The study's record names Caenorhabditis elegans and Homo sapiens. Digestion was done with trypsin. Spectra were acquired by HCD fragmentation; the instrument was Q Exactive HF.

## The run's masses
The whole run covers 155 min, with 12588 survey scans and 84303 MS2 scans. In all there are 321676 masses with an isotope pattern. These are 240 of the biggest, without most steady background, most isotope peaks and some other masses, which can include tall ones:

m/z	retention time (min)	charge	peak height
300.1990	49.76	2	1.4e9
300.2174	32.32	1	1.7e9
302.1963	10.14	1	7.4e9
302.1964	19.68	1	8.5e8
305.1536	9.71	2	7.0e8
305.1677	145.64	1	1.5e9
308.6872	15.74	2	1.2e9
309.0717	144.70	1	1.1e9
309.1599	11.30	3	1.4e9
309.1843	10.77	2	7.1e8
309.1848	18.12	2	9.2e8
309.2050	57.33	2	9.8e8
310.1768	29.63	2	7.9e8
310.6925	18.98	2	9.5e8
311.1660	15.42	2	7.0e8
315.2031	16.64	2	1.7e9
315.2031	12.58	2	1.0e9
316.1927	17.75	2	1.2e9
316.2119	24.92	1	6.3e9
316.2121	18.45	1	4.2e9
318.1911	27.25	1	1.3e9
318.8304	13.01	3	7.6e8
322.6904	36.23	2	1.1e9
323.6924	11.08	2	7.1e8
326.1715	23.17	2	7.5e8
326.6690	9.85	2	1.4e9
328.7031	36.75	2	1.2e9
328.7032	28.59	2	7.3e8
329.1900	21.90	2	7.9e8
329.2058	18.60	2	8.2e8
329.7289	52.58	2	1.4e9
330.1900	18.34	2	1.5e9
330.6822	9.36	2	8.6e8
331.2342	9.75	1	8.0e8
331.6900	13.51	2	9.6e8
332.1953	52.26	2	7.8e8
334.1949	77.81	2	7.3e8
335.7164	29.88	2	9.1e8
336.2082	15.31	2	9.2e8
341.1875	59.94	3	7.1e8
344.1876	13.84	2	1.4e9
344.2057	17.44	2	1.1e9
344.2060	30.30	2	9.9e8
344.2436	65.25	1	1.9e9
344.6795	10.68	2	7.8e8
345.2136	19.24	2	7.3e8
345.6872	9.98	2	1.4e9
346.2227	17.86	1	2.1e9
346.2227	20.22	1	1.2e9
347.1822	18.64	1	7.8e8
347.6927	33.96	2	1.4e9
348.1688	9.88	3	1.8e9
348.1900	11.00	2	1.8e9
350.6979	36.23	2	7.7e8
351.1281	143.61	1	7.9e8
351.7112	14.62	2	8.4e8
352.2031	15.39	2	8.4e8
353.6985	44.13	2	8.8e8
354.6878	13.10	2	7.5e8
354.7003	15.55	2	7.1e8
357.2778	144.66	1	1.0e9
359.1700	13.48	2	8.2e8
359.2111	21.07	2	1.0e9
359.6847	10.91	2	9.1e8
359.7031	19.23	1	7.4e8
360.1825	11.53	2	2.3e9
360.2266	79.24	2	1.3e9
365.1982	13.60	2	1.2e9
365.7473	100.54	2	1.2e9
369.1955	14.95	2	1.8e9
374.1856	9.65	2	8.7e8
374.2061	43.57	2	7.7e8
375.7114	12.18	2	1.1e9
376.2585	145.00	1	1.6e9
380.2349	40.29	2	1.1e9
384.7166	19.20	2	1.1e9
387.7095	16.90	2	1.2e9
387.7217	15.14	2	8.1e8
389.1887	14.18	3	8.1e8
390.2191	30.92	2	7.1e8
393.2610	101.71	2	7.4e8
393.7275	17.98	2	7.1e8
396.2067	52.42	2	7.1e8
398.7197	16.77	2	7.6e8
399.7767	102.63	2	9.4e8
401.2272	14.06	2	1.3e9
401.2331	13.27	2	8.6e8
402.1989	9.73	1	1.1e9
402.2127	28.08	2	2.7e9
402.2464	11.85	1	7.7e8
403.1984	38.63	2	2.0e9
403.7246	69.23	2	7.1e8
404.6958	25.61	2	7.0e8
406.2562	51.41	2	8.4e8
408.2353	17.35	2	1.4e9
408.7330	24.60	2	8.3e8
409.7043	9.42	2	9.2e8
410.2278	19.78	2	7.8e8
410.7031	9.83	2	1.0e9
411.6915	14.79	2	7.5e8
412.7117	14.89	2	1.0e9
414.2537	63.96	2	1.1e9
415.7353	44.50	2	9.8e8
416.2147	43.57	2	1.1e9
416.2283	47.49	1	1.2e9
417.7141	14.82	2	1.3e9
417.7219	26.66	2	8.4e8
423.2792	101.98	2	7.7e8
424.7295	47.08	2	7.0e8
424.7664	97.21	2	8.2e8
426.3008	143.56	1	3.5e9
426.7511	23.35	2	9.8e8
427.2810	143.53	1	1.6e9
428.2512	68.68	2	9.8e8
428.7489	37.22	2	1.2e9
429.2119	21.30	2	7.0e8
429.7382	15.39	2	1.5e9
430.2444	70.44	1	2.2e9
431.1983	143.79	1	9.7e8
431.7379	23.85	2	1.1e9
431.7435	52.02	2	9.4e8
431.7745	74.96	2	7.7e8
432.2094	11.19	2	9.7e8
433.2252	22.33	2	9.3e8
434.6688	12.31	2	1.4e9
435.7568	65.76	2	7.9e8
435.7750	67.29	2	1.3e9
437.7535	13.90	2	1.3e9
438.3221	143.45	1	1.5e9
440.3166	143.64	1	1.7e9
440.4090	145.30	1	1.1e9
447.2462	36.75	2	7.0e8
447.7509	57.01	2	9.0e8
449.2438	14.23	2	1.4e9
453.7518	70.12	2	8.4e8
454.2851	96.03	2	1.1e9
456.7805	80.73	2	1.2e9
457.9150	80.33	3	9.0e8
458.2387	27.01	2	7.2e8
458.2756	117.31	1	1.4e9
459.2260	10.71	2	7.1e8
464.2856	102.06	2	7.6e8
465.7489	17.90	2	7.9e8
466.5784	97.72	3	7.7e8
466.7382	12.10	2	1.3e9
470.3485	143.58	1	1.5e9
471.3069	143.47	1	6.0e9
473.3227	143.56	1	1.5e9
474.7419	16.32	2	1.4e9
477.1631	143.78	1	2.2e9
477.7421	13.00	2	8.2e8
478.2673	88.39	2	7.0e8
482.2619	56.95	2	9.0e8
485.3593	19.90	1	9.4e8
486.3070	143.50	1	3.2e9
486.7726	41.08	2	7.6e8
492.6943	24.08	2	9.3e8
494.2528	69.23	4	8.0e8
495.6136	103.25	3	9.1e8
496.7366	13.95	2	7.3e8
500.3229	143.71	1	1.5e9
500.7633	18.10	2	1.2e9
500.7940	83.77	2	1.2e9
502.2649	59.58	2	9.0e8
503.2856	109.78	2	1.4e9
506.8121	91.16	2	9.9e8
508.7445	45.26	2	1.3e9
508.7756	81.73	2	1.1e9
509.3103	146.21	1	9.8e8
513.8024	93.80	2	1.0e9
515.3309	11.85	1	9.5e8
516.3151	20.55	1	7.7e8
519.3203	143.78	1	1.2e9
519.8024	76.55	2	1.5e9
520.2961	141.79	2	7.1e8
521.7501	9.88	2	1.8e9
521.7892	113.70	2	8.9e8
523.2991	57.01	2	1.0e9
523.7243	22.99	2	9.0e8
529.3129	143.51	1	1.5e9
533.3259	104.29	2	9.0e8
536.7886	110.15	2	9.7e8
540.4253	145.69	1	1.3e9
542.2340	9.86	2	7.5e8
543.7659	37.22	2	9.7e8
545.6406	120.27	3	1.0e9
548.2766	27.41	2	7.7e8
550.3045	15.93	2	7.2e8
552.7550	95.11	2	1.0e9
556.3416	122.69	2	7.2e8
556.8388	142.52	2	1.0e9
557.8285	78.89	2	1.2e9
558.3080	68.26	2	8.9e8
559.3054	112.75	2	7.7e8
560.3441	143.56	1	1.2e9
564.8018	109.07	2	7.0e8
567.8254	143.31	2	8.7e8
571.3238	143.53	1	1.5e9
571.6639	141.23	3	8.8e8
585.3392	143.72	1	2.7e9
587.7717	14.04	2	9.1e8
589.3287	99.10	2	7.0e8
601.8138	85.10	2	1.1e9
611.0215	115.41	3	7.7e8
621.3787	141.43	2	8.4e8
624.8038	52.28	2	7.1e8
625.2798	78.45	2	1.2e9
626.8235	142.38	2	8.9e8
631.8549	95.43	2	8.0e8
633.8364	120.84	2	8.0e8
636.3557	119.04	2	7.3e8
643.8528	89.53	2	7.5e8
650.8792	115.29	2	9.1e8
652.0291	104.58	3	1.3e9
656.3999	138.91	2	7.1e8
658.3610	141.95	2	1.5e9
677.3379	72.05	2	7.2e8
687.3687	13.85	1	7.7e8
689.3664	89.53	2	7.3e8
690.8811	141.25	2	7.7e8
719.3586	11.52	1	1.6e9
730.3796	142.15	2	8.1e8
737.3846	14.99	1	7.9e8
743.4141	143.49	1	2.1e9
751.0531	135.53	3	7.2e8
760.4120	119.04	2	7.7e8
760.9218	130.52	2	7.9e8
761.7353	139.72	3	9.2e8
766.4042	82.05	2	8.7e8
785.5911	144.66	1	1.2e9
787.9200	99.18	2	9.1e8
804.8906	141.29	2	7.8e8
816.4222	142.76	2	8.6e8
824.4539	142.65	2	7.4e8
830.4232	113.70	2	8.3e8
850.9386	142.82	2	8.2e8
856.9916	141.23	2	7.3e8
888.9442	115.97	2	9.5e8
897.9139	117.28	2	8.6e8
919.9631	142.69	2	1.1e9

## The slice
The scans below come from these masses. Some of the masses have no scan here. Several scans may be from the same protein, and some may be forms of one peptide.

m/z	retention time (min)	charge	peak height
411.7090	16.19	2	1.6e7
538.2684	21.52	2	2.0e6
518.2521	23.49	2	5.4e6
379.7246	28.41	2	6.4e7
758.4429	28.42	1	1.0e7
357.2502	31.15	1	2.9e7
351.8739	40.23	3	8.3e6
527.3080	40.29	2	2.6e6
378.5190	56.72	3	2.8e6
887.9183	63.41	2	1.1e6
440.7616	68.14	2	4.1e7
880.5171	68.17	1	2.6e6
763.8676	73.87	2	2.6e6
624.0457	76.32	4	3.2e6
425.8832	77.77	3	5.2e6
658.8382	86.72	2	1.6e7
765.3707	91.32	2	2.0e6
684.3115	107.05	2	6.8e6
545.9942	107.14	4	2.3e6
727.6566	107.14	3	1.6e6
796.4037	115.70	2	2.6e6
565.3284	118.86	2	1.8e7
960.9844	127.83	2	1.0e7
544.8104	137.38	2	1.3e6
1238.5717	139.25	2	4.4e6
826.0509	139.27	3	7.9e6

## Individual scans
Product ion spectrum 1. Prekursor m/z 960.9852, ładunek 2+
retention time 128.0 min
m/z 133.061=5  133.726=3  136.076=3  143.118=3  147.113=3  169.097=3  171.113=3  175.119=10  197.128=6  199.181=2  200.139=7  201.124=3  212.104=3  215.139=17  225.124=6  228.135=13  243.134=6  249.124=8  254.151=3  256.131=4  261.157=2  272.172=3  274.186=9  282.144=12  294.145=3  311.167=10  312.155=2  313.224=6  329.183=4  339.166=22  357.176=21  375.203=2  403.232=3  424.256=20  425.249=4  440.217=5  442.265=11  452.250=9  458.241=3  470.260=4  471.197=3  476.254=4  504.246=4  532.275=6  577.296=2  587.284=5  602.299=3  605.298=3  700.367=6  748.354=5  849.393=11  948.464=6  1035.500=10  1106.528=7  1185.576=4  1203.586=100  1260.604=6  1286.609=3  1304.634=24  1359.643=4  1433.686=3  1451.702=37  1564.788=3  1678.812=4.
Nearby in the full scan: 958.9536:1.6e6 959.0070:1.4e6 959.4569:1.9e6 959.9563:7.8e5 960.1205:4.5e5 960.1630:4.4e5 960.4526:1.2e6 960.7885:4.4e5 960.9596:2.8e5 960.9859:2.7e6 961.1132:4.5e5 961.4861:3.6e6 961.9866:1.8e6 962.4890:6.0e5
Rank 1: EIGGIFTPASVTSEEEVR [99%]
Source protein: 3-hydroxyacyl-CoA dehydrogenase type-2 (ard-1, Q19102)
Fragment ions:
internal IG-CO 143.12
internal PA 169.10
internal IG 171.11
y1 175.12
internal VT 201.12
a2 215.14
b2-H2O 225.12
internal IGG 228.14
b2 243.13
internal FT 249.12
internal PAS 256.13
y2 274.19
b3-H2O 282.14
a4 329.18
b4-H2O 339.17
b4 357.18
internal GGIF 375.20
y3 403.23
a5 442.27
b5-H2O 452.25
b5 470.26
y4 532.28
y11 2+ 602.30
b7-H2O 700.37
y6 748.35
y7 849.39
y8 948.46
y9 1035.50
y10 1106.53
y11-H2O 1185.58
y11 1203.59
y12-H2O 1286.61
y12 1304.63
y13-H2O 1433.69
y13 1451.70
y14 1564.79
y16 1678.81

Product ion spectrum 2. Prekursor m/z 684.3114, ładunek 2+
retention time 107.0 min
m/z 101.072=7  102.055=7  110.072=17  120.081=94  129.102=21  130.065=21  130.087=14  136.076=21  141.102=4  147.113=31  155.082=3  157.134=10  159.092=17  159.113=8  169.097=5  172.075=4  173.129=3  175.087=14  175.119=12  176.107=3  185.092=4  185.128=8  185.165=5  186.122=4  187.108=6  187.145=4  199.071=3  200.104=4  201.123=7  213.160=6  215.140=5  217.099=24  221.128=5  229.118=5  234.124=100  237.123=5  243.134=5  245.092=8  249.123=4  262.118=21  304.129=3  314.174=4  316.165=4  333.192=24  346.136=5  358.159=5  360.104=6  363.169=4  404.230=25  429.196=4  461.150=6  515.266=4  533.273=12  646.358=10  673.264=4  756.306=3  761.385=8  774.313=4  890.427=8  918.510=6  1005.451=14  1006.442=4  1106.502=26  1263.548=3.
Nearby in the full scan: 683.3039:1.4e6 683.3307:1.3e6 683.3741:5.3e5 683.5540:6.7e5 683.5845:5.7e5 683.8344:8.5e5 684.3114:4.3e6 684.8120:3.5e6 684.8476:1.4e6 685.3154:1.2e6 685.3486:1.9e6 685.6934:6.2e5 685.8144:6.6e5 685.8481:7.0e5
Rank 1: NFTDEDLEAWK [99%]
Source protein: Epoxide hydrolase 1 (ceeh-1, G5EBI4)
Fragment ions:
E immonium 102.06
F immonium 120.08
y1-H2O 129.10
y1-NH3 130.09
y1 147.11
W immonium 159.09
internal DL-CO 201.12
internal LE-CO 215.14
internal FT-CO 221.13
internal DL 229.12
a2 234.12
internal LE 243.13
b2-NH3 245.09
internal FT 249.12
b2 262.12
internal LEA 314.17
y2-NH3 316.17
y2 333.19
internal EDL 358.16
internal DED 360.10
b3 363.17
y3 404.23
internal DLEA 429.20
internal TDED 461.15
y4-H2O 515.27
y4 533.27
y5 646.36
y6 761.39
y7 890.43
y8 1005.45
y9 1106.50

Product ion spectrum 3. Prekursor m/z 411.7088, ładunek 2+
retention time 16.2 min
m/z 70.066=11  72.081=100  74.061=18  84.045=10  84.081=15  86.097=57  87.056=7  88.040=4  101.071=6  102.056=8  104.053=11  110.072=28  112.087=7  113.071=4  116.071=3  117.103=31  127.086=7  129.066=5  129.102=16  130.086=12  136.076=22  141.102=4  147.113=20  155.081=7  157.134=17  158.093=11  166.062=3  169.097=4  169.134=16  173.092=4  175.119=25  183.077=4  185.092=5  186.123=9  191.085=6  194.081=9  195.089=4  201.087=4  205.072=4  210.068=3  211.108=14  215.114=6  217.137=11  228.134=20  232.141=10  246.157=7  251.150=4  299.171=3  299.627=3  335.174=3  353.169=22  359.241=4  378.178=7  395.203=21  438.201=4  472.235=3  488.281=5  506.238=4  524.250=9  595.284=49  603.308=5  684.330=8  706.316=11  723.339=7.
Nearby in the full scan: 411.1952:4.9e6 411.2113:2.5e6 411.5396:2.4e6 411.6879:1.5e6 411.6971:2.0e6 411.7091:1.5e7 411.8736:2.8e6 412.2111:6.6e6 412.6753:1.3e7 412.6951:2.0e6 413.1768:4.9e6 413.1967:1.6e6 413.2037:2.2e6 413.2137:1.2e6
Rank 1: VQAEYGR [99%]
Source protein: 3-hydroxyacyl-CoA dehydrogenase type-2 (ard-1, Q19102)
Fragment ions:
V immonium 72.08
E-H2O immonium 84.05
Q immonium 101.07
E immonium 102.06
R-NH3 immonium 112.09
Y immonium 136.08
y1-NH3 158.09
internal AE-CO 173.09
y1 175.12
internal AE-H2O 183.08
internal AE 201.09
b2-NH3 211.11
y2-NH3 215.11
b2 228.13
y2 232.14
b3 299.17
y6-H2O 2+ 353.17
y3-NH3 378.18
y3 395.20
y4-H2O 506.24
y4 524.25
y5 595.28
y6-NH3 706.32
y6 723.34

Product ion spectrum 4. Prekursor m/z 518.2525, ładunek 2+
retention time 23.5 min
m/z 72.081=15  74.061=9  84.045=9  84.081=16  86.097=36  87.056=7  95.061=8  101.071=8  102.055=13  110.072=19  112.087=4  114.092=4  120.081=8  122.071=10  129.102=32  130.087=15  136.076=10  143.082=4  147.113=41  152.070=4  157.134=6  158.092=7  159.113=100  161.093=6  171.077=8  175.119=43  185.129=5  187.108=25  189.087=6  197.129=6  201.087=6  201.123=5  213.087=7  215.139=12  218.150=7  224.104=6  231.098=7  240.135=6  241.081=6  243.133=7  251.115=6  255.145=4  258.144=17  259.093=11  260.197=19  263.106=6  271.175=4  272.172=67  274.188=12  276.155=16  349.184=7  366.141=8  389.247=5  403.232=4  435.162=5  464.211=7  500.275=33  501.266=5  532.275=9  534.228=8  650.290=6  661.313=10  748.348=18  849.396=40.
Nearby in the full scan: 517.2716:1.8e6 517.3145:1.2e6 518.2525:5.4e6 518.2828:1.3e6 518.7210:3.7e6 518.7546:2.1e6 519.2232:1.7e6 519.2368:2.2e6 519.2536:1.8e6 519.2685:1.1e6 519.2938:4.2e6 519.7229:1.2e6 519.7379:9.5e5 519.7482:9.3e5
Relative to scan 1, the neutral mass is about 885.47 Da lighter. Recurring here: that scan's y1, y2, y3, y4, y6 and y7.
Rank 1: SVTSEEEVR [99%]
Source protein: 3-hydroxyacyl-CoA dehydrogenase type-2 (ard-1, Q19102)
Fragment ions:
V immonium 72.08
T immonium 74.06
E-H2O immonium 84.05
E immonium 102.06
R-NH3 immonium 112.09
y1-NH3 158.09
a2 159.11
y1 175.12
b2 187.11
y2 274.19
y3 403.23
y4 532.28
y5 661.31
y6 748.35
y7 849.40

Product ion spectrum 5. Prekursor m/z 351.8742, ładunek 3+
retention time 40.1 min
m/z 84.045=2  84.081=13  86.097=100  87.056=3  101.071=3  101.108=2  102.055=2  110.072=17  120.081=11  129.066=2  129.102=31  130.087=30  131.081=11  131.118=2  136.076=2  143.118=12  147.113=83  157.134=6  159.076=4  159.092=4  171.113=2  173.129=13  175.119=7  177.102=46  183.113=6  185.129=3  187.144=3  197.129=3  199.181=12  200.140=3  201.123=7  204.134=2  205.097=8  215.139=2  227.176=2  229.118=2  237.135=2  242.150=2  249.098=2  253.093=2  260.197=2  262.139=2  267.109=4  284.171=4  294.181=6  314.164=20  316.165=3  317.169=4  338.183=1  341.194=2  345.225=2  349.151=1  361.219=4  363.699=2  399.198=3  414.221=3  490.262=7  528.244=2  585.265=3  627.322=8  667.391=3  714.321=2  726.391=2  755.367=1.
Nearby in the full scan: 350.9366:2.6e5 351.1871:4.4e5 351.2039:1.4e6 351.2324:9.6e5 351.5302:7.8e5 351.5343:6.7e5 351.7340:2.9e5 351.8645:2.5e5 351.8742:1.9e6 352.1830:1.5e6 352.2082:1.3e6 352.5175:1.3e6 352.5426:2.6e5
Rank 1: IITVHESVR [99%]
Source protein: Threonine--tRNA ligase, cytoplasmic (tars-1, P52709)
Fragment ions:
E-H2O immonium 84.05
L/I immonium 86.10
E immonium 102.06
H immonium 110.07
y1 175.12
a2 199.18
b2 227.18
y5 2+ 314.16
internal TVH 338.18
y3 361.22
y6 2+ 363.70
y7 2+ 414.22
y4 490.26
y5 627.32
y6 726.39

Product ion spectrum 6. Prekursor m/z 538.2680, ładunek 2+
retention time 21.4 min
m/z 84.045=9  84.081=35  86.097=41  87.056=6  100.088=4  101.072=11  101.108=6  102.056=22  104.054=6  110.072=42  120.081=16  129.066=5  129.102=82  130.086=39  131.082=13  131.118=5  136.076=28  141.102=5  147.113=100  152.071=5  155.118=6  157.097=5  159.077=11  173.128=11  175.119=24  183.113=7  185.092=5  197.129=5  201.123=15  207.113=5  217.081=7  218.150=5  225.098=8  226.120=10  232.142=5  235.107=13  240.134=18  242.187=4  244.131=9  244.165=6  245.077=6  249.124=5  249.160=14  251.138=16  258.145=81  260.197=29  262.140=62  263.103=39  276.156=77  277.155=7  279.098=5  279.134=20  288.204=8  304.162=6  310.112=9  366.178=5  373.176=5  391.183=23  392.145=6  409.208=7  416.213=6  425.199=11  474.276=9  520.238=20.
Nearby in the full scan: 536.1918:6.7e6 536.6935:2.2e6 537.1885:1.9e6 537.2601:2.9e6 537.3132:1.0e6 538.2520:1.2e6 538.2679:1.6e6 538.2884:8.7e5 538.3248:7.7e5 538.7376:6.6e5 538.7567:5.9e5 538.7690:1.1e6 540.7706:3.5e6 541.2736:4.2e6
Rank 1: none found

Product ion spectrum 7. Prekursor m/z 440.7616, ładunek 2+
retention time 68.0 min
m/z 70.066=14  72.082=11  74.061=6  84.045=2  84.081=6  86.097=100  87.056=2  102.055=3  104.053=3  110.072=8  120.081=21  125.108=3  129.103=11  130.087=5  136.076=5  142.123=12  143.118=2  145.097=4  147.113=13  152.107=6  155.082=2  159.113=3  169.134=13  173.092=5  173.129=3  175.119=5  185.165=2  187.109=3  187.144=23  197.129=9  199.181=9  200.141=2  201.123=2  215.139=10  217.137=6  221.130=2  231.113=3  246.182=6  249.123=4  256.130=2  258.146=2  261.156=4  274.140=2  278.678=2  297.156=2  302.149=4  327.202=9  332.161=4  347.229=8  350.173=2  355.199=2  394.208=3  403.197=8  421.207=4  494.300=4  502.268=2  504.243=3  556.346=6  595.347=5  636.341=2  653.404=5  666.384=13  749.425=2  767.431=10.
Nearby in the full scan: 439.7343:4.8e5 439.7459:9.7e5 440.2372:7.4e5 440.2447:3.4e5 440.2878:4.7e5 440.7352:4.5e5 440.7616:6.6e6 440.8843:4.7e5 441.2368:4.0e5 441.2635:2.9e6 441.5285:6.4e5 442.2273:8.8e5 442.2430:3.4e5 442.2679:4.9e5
Rank 1: LTATFTVK [99%]
Source protein: Disorganized muscle protein 1 (dim-1, Q18066)
Fragment ions:
V immonium 72.08
T immonium 74.06
K-NH3 immonium 84.08
L/I immonium 86.10
F immonium 120.08
y1-H2O 129.10
y1-NH3 130.09
internal TA-CO 145.10
y1 147.11
internal TA-H2O 155.08
internal TA 173.09
internal TV-CO 173.13
a2 187.14
b2-H2O 197.13
internal TV 201.12
b2 215.14
internal TF-CO 221.13
internal TF-H2O 231.11
y2 246.18
internal TF 249.12
internal TAT-H2O 256.13
internal TAT 274.14
internal TFT-H2O 332.16
y3 347.23
internal TFT 350.17
internal TATF 421.21
y4 494.30
y5 595.35
y6 666.38
y7-H2O 749.43
y7 767.43

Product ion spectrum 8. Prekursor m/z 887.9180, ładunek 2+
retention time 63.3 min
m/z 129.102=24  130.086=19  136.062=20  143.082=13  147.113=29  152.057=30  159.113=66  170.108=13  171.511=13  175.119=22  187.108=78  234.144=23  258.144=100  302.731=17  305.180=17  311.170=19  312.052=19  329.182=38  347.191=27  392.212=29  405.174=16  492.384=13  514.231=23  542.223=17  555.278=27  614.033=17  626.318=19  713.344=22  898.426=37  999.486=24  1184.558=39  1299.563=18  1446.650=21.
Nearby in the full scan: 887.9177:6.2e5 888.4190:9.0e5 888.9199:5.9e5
Rank 1: SVAAFDGQTGQSAYSASK [99%]
Source protein: 3-hydroxyacyl-CoA dehydrogenase type-2 (ard-1, Q19102)
Fragment ions:
y1-H2O 129.10
y1-NH3 130.09
internal AA 143.08
y1 147.11
a2 159.11
b2 187.11
y2 234.14
b3 258.14
y3 305.18
b4-H2O 311.17
b4 329.18
y4 392.21
internal AAFD 405.17
y5 555.28
y6 626.32
y7 713.34
y9 898.43
y10 999.49
y12 1184.56
y13 1299.56
y14 1446.65

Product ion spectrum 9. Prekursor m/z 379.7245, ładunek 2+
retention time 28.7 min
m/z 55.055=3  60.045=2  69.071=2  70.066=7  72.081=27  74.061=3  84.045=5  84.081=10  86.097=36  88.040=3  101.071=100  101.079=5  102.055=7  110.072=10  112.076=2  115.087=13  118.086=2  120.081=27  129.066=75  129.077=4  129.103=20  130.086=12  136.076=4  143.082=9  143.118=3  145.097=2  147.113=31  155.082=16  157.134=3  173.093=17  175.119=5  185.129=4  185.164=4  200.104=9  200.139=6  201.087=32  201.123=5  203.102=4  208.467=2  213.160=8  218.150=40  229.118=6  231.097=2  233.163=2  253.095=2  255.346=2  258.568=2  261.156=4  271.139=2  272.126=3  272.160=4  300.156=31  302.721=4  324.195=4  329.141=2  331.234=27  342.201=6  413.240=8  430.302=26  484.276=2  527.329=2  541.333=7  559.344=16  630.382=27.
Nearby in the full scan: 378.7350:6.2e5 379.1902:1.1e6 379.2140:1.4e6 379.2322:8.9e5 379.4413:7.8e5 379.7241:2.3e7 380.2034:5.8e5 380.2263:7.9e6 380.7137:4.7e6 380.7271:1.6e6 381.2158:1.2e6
Rank 1: GAAEVLAK [99%]
Source protein: 3-hydroxyacyl-CoA dehydrogenase type-2 (ard-1, Q19102)
Fragment ions:
V immonium 72.08
E-H2O immonium 84.05
K-NH3 immonium 84.08
L/I immonium 86.10
a2 101.07
E immonium 102.06
internal AA-CO 115.09
b2 129.07
y1-H2O 129.10
y1-NH3 130.09
internal AA 143.08
y1 147.11
internal LA-CO 157.13
internal AE-CO 173.09
internal LA 185.13
internal VL-CO 185.16
b3 200.10
y2-H2O 200.14
internal AE 201.09
y2-NH3 201.12
internal VL 213.16
y2 218.15
internal EV 229.12
internal AAE 272.13
internal AEV 300.16
y3 331.23
internal EVL 342.20
internal AEVL 413.24
y4 430.30
y5-H2O 541.33
y5 559.34
y6 630.38

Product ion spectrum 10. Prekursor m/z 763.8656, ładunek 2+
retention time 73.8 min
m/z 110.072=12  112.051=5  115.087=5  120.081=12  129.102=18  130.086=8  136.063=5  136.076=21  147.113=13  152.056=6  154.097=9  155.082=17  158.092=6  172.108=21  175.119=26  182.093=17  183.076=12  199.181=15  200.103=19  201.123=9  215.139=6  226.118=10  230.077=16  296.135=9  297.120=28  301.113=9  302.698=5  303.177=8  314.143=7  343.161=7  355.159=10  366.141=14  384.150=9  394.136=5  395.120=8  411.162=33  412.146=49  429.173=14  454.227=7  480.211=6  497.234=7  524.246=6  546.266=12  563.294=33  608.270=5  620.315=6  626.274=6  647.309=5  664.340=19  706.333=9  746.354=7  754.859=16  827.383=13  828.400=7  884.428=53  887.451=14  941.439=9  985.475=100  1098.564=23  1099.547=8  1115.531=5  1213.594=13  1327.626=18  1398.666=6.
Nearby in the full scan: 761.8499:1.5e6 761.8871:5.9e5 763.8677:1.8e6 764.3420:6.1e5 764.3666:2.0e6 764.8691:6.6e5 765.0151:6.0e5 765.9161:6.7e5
Rank 1: QANDITGYTPYGAR [99%]
Source protein: SSD domain-containing protein (ptr-23, G5EE13)
Fragment ions:
Y immonium 136.08
y1-NH3 158.09
a2 172.11
y1 175.12
b2-H2O 182.09
b2-NH3 183.08
b2 200.10
internal IT 215.14
internal ND 230.08
b3-H2O 296.14
b3-NH3 297.12
internal AND 301.11
y3 303.18
b3 314.14
internal NDI 343.16
b4-H2O 411.16
b4-NH3 412.15
b4 429.17
b5-H2O 524.25
y5-NH3 546.27
y5 563.29
b6-NH3 626.27
y6-NH3 647.31
y6 664.34
p-H2O 2+ 754.86
y8 884.43
y9 985.48
y10 1098.56
y11 1213.59
y12 1327.63
y13 1398.67

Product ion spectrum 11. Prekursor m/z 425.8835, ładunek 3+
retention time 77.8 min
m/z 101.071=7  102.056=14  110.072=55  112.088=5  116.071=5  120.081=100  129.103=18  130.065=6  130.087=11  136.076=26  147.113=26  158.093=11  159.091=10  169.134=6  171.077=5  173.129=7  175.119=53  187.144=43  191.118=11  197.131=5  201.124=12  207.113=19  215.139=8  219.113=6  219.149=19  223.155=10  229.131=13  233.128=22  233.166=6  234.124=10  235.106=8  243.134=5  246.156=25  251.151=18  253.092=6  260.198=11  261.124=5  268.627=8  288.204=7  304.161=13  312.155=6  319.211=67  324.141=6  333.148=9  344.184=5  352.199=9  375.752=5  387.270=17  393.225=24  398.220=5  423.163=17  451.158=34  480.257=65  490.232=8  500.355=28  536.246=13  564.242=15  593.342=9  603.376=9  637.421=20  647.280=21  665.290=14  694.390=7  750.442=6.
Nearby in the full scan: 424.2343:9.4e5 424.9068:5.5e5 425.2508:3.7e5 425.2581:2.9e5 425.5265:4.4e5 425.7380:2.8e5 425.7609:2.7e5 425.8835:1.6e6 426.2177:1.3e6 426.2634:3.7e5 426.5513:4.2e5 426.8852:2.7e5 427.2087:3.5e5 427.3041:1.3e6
Rank 1: ESDHITISFAR [99%]
Source protein: Sodium-dependent multivitamin transporter (slc-5a12, Q23616)
Fragment ions:
a1 102.06
H immonium 110.07
R-NH3 immonium 112.09
F immonium 120.08
y1-NH3 158.09
internal IS-CO 173.13
y1 175.12
internal IT-CO 187.14
internal FA-CO 191.12
internal IT-H2O 197.13
internal IS 201.12
internal SF-CO 207.11
internal IT 215.14
internal FA 219.11
internal HI-CO 223.16
y2-NH3 229.13
internal SF 235.11
y2 246.16
internal HI 251.15
internal DH 253.09
b6-H2O 2+ 333.15
internal HIT 352.20
y3 393.23
b4-H2O 451.16
y4 480.26
b5-H2O 564.24
y5 593.34
b6-H2O 665.29
y6 694.39

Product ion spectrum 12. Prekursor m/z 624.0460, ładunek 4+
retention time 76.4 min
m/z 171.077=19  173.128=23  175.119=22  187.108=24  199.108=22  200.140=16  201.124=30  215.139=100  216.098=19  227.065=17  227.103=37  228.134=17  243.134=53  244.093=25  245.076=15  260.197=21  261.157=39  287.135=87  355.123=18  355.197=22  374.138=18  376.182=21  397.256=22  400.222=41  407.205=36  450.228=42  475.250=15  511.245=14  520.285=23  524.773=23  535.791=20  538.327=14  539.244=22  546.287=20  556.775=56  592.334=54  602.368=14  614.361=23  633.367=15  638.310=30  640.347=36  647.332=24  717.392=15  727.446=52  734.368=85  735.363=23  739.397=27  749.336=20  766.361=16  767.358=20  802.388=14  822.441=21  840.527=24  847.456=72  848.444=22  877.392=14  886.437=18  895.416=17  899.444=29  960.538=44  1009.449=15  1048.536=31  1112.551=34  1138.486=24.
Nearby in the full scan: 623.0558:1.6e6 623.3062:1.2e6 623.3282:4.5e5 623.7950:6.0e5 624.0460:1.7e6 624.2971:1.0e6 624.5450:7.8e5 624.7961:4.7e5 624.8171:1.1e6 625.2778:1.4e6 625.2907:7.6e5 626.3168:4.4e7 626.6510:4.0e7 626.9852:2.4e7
Rank 1: IEGASHWVQQDEPEM(+15.99)VNEHIK selected as M+1 [85%] / another sequence or form [15%]
Source protein: Epoxide hydrolase 1 (ceeh-1, G5EBI4)
Fragment ions:
a2 215.14
internal GAS 216.10
b2 243.13
y2 260.20
internal PEM(+15.99) 374.14
y3 397.26
y9-CH4SO 2+ 524.77
y9 2+ 556.78
y5 640.35
y6 739.40
b15 2+ 877.39
y7 886.44
y16-NH3 2+ 1009.45
y9-CH4SO 1048.54
y9 1112.55

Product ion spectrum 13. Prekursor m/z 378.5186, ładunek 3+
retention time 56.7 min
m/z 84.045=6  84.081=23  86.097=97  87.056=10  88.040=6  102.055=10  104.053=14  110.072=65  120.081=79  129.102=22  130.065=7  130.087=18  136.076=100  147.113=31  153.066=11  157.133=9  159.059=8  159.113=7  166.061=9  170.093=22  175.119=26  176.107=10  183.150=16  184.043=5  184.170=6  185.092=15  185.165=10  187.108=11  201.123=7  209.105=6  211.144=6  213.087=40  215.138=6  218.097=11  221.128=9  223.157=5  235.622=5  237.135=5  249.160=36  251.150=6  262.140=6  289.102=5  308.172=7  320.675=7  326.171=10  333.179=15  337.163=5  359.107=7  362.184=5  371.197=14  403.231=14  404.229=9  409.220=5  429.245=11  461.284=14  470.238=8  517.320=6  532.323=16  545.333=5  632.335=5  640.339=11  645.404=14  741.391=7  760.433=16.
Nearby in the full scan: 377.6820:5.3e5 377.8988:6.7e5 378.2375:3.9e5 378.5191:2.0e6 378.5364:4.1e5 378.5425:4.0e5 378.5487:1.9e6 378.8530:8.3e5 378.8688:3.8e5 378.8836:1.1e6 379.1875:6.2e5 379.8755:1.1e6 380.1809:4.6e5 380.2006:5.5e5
Rank 1: NMFTGLHADK [99%]
Source protein: DUF19 domain-containing protein (CELE_F54E4.3, Q93786)
Fragment ions:
K-NH3 immonium 84.08
L/I immonium 86.10
a1 87.06
D immonium 88.04
M immonium 104.05
H immonium 110.07
F immonium 120.08
y1-H2O 129.10
y1-NH3 130.09
y1 147.11
a2 218.10
y4 2+ 235.62
y2 262.14
internal GLH 308.17
y6 2+ 320.68
y3 333.18
y7 2+ 371.20
internal TGLH 409.22
y4 470.24
y6 640.34
y7 741.39

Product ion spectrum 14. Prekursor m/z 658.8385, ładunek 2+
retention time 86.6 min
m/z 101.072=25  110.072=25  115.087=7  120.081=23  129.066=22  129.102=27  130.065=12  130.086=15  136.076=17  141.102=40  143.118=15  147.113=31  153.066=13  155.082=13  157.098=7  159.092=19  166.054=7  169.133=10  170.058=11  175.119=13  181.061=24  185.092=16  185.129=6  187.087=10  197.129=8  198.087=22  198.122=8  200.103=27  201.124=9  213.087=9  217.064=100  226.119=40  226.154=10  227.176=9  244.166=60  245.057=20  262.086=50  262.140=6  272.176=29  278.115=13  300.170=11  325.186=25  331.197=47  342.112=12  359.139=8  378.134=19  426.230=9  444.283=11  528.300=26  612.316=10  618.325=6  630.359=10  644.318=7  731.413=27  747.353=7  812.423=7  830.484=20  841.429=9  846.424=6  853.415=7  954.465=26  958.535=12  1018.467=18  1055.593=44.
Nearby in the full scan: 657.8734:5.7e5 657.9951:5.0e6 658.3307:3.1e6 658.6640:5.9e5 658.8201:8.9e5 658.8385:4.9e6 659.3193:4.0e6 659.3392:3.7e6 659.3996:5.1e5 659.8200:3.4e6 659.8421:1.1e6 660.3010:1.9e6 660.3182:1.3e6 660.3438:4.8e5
Rank 1: M(+15.99)NPQVTWISPK [99%]
Source protein: Disorganized muscle protein 1 (dim-1, Q18066)
Fragment ions:
Q immonium 101.07
y1-H2O 129.10
y1-NH3 130.09
y1 147.11
W immonium 159.09
b2-CH4SO 198.09
y2-H2O 226.15
y2 244.17
b2-NH3 245.06
b2 262.09
internal PQV 325.19
y3 331.20
b3-NH3 342.11
b3 359.14
y4 444.28
y9 2+ 528.30
internal PQVTW 612.32
y5 630.36
y6 731.41
y7 830.48
y8 958.54
y9 1055.59

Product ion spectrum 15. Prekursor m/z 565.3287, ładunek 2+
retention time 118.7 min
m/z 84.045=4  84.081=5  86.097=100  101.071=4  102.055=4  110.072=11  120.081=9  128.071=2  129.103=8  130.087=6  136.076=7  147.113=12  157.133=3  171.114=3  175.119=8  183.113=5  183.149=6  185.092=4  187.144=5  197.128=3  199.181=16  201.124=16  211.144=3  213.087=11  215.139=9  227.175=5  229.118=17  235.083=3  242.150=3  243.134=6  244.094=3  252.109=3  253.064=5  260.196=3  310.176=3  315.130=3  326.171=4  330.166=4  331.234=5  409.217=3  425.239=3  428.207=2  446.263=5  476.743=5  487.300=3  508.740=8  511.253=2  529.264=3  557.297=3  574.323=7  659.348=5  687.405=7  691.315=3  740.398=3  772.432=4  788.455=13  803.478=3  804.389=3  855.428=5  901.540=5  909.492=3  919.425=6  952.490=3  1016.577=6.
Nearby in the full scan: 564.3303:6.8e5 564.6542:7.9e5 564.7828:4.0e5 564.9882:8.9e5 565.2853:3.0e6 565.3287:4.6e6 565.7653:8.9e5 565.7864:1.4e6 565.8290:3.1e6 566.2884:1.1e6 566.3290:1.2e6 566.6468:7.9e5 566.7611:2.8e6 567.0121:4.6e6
Rank 1: IDITIQDALK [99%]
Source protein: Threonine--tRNA ligase, cytoplasmic (tars-1, P52709)
Fragment ions:
Q-NH3 immonium 84.05
K-NH3 immonium 84.08
L/I immonium 86.10
Q immonium 101.07
y1-H2O 129.10
y1-NH3 130.09
y1 147.11
internal IT-CO 187.14
internal IT-H2O 197.13
a2 201.12
internal IT 215.14
b2 229.12
internal IQ 242.15
internal QD 244.09
y2 260.20
internal QDA 315.13
internal DIT 330.17
y3 331.23
b4-H2O 425.24
y4 446.26
y5-NH3 557.30
y5 574.32
y6 687.41
y7 788.46
y8 901.54
y9 1016.58

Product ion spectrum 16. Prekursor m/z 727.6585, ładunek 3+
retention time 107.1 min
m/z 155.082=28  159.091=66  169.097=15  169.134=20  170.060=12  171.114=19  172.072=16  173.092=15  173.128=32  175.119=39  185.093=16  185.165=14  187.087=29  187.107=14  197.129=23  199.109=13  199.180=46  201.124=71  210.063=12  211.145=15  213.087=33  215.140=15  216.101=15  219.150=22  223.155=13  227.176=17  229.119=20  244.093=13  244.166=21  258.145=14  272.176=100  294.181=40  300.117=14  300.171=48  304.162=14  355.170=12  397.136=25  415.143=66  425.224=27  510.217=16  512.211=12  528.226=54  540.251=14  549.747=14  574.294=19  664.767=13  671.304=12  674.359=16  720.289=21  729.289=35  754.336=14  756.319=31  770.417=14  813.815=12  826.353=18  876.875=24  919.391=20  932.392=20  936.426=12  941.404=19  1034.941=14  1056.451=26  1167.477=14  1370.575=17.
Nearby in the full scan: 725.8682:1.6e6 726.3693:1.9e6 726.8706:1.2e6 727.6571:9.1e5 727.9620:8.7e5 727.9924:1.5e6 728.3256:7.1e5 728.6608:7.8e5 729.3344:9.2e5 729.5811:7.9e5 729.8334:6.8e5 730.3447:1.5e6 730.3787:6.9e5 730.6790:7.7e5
Rank 1: LWETSGHWQHYSEDMFK [98%]
Source protein: Threonine--tRNA ligase, cytoplasmic (tars-1, P52709)
Fragment ions:
W immonium 159.09
a2 272.18
y2 294.18
b2 300.17
y3 425.22
y4 540.25
y11 2+ 754.34
y6 756.32
y13 2+ 826.35
y14 2+ 876.88
y7 919.39
y15-H2O 2+ 932.39
y15 2+ 941.40
y8 1056.45
y9-NH3 1167.48
y10 1370.58

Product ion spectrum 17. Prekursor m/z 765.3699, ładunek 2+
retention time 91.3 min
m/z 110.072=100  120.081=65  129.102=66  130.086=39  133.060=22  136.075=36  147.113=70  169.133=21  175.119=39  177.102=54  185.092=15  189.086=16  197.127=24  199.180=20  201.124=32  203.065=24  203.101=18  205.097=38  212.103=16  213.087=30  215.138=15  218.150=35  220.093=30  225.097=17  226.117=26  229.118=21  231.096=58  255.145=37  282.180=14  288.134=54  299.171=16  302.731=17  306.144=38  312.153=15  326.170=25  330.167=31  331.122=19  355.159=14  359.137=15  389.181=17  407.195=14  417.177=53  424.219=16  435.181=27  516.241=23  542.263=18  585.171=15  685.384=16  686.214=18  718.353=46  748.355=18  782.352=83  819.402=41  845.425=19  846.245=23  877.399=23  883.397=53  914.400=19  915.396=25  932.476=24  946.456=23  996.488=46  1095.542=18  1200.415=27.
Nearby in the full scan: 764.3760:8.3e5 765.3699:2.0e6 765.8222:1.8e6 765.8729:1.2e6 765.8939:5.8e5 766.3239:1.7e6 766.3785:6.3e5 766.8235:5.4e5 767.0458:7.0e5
Rank 1: GFTEVITPNM(+15.99)YNK [99%]
Source protein: Threonine--tRNA ligase, cytoplasmic (tars-1, P52709)
Fragment ions:
F immonium 120.08
y1-H2O 129.10
y1-NH3 130.09
Y immonium 136.08
y1 147.11
a2 177.10
b2 205.10
b3-H2O 288.13
b3 306.14
internal TEV-H2O 312.15
internal TEV 330.17
internal PNM(+15.99) 359.14
y3-NH3 407.20
b4-H2O 417.18
y3 424.22
b4 435.18
b5-H2O 516.24
y6-CH4SO 718.35
y6 782.35
y7-CH4SO 819.40
b8 845.43
y7 883.40
y8 996.49
y9 1095.54

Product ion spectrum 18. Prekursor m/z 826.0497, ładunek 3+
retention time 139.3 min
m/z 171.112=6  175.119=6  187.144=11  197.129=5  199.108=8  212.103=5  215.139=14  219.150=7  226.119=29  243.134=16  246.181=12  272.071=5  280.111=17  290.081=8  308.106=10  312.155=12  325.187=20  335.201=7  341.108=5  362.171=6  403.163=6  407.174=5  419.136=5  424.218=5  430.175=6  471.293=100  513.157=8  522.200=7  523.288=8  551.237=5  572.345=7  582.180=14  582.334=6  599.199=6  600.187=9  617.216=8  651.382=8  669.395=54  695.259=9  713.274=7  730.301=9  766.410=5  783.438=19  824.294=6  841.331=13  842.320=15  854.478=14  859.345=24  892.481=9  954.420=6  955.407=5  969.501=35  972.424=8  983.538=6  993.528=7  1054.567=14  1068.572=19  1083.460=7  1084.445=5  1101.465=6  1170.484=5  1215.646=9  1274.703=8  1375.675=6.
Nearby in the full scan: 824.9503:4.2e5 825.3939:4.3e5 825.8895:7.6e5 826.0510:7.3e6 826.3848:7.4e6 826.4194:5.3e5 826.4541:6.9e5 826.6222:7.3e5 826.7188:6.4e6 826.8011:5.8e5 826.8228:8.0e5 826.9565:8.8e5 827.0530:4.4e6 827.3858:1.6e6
Rank 1: QNDDGSLELEC(+57.02)FVDANPTPQVK [99%]
Source protein: Disorganized muscle protein 1 (dim-1, Q18066)
Fragment ions:
internal PT-CO 171.11
internal PT 199.11
internal NP 212.10
internal LE-CO 215.14
internal PQ 226.12
internal LE 243.13
y2 246.18
internal EC(+57.02)-H2O 272.07
internal C(+57.02)F-CO 280.11
internal EC(+57.02) 290.08
internal C(+57.02)F 308.11
internal PQV 325.19
y6 2+ 335.20
b3-NH3 341.11
internal FVD 362.17
internal LEC(+57.02) 403.16
internal C(+57.02)FV 407.17
internal PTPQ 424.22
y4 471.29
b5-NH3 513.16
internal C(+57.02)FVD 522.20
internal PTPQV 523.29
y5 572.35
b6-H2O 599.20
b6-NH3 600.19
b6 617.22
y6-H2O 651.38
y6 669.40
b7-NH3 713.27
b7 730.30
y7-NH3 766.41
y7 783.44
b8-H2O 841.33
b8-NH3 842.32
y8 854.48
b8 859.35
b9-H2O 954.42
b9-NH3 955.41
y9 969.50
b9 972.42
y10 1068.57
b10-H2O 1083.46
b10-NH3 1084.45
b10 1101.47
y11 1215.65
y12 1375.68

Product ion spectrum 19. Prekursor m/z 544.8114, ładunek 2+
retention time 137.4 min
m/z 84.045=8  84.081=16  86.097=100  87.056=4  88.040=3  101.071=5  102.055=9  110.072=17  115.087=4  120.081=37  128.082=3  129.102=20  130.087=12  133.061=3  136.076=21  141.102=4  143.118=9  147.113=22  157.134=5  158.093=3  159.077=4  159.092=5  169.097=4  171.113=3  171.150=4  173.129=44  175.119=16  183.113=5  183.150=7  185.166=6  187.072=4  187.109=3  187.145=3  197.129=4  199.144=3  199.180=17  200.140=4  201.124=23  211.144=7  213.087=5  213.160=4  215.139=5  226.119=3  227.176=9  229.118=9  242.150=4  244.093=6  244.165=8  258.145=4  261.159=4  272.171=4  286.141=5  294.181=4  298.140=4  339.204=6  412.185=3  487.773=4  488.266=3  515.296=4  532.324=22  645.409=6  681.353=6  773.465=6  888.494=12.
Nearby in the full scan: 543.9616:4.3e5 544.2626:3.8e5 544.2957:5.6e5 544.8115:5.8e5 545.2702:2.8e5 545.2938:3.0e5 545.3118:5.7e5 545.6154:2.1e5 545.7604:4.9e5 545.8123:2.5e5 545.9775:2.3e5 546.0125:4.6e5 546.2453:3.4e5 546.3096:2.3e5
Rank 1: SLDQLPFLR [98%]
Source protein: Hum-2 (Q17383)
Fragment ions:
Q-NH3 immonium 84.05
L/I immonium 86.10
D immonium 88.04
Q immonium 101.07
F immonium 120.08
y1-NH3 158.09
a2 173.13
y1 175.12
b2-H2O 183.11
internal LP-CO 183.15
b2 201.12
internal LP 211.14
internal LD 229.12
internal QL 242.15
internal DQ 244.09
internal FL 261.16
b3-H2O 298.14
internal QLP 339.20
y4-NH3 515.30
y4 532.32
y5 645.41
y6 773.47
y7 888.49

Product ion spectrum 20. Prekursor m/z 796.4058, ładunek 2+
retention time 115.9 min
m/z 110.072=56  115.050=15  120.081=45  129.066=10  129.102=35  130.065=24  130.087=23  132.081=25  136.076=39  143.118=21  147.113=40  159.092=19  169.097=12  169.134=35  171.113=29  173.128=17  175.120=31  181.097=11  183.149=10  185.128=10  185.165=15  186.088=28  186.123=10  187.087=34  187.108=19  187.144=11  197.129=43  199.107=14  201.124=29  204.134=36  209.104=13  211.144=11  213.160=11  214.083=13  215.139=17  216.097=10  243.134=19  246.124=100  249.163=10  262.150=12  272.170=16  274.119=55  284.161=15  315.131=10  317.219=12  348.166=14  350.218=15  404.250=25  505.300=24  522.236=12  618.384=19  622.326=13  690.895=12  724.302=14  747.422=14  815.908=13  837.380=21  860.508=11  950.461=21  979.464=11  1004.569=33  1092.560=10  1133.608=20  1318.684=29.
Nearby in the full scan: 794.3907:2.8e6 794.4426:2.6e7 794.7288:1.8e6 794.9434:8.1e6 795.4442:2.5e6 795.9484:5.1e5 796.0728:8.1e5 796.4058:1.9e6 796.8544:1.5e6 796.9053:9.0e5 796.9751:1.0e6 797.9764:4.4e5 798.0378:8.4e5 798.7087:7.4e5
Rank 1: SWGQEGSLELTSIGK [99%]
Source protein: ACid Phosphatase family (acp-7, Q9GUF1)
Fragment ions:
y1-H2O 129.10
y1-NH3 130.09
y1 147.11
W immonium 159.09
y2-H2O 186.12
y2-NH3 187.11
y2 204.13
a2 246.12
b2 274.12
internal GQE 315.13
y3 317.22
y4 404.25
y5 505.30
y6 618.38
y12-H2O 2+ 622.33
y7 747.42
y8 860.51
y10 1004.57
y11 1133.61
y13 1318.68

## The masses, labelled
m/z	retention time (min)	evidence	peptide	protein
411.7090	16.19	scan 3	VQAEYGR	ard-1
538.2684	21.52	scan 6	unknown	-
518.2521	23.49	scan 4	SVTSEEEVR	ard-1
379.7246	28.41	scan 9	GAAEVLAK	ard-1
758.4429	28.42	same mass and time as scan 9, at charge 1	GAAEVLAK	ard-1
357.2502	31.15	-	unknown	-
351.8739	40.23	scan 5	IITVHESVR	tars-1
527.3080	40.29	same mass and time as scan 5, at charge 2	IITVHESVR	tars-1
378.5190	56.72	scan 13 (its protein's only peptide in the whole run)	NMFTGLHADK	DUF19 domain-containing protein (Q93786) (rests on one peptide)
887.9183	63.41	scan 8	SVAAFDGQTGQSAYSASK	ard-1
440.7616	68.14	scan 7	LTATFTVK	dim-1
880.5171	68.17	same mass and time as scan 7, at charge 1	LTATFTVK	dim-1
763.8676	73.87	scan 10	QANDITGYTPYGAR	ptr-23
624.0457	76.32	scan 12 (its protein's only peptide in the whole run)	IEGASHWVQQDEPEM(+15.99)VNEHIK selected as M+1	ceeh-1 (rests on one peptide)
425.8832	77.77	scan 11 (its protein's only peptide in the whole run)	ESDHITISFAR	slc-5a12 (rests on one peptide)
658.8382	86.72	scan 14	M(+15.99)NPQVTWISPK	dim-1
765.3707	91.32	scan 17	GFTEVITPNM(+15.99)YNK	tars-1
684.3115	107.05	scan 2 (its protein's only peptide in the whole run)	NFTDEDLEAWK	ceeh-1 (rests on one peptide)
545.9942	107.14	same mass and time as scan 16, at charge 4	LWETSGHWQHYSEDMFK	tars-1
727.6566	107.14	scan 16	LWETSGHWQHYSEDMFK	tars-1
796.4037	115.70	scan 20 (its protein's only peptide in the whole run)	SWGQEGSLELTSIGK	acp-7 (rests on one peptide)
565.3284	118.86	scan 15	IDITIQDALK	tars-1
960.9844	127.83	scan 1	EIGGIFTPASVTSEEEVR	ard-1
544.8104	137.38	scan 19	SLDQLPFLR	Hum-2 (Q17383)
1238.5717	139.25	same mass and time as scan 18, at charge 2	QNDDGSLELEC(+57.02)FVDANPTPQVK	dim-1
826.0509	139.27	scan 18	QNDDGSLELEC(+57.02)FVDANPTPQVK	dim-1

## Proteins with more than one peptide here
- Scans 1, 3, 4, 8 and 9: 5 peptides of 3-hydroxyacyl-CoA dehydrogenase type-2 (ard-1, Q19102). These scans cover residues 24-31, 52-69, 75-81 and 152-169 of its 258 residues.
- Scans 2 and 12: 2 peptides of Epoxide hydrolase 1 (ceeh-1, G5EBI4). These scans cover residues 300-310 and 377-397 of its 404 residues.
- Scans 5, 15, 16 and 17: 4 peptides of Threonine--tRNA ligase, cytoplasmic (tars-1, P52709). These scans cover residues 367-379, 381-397, 544-553 and 622-630 of its 725 residues.
- Scans 7, 14 and 18: 3 peptides of Disorganized muscle protein 1 (dim-1, Q18066). These scans cover residues 333-354, 514-521 and 559-569 of its 640 residues.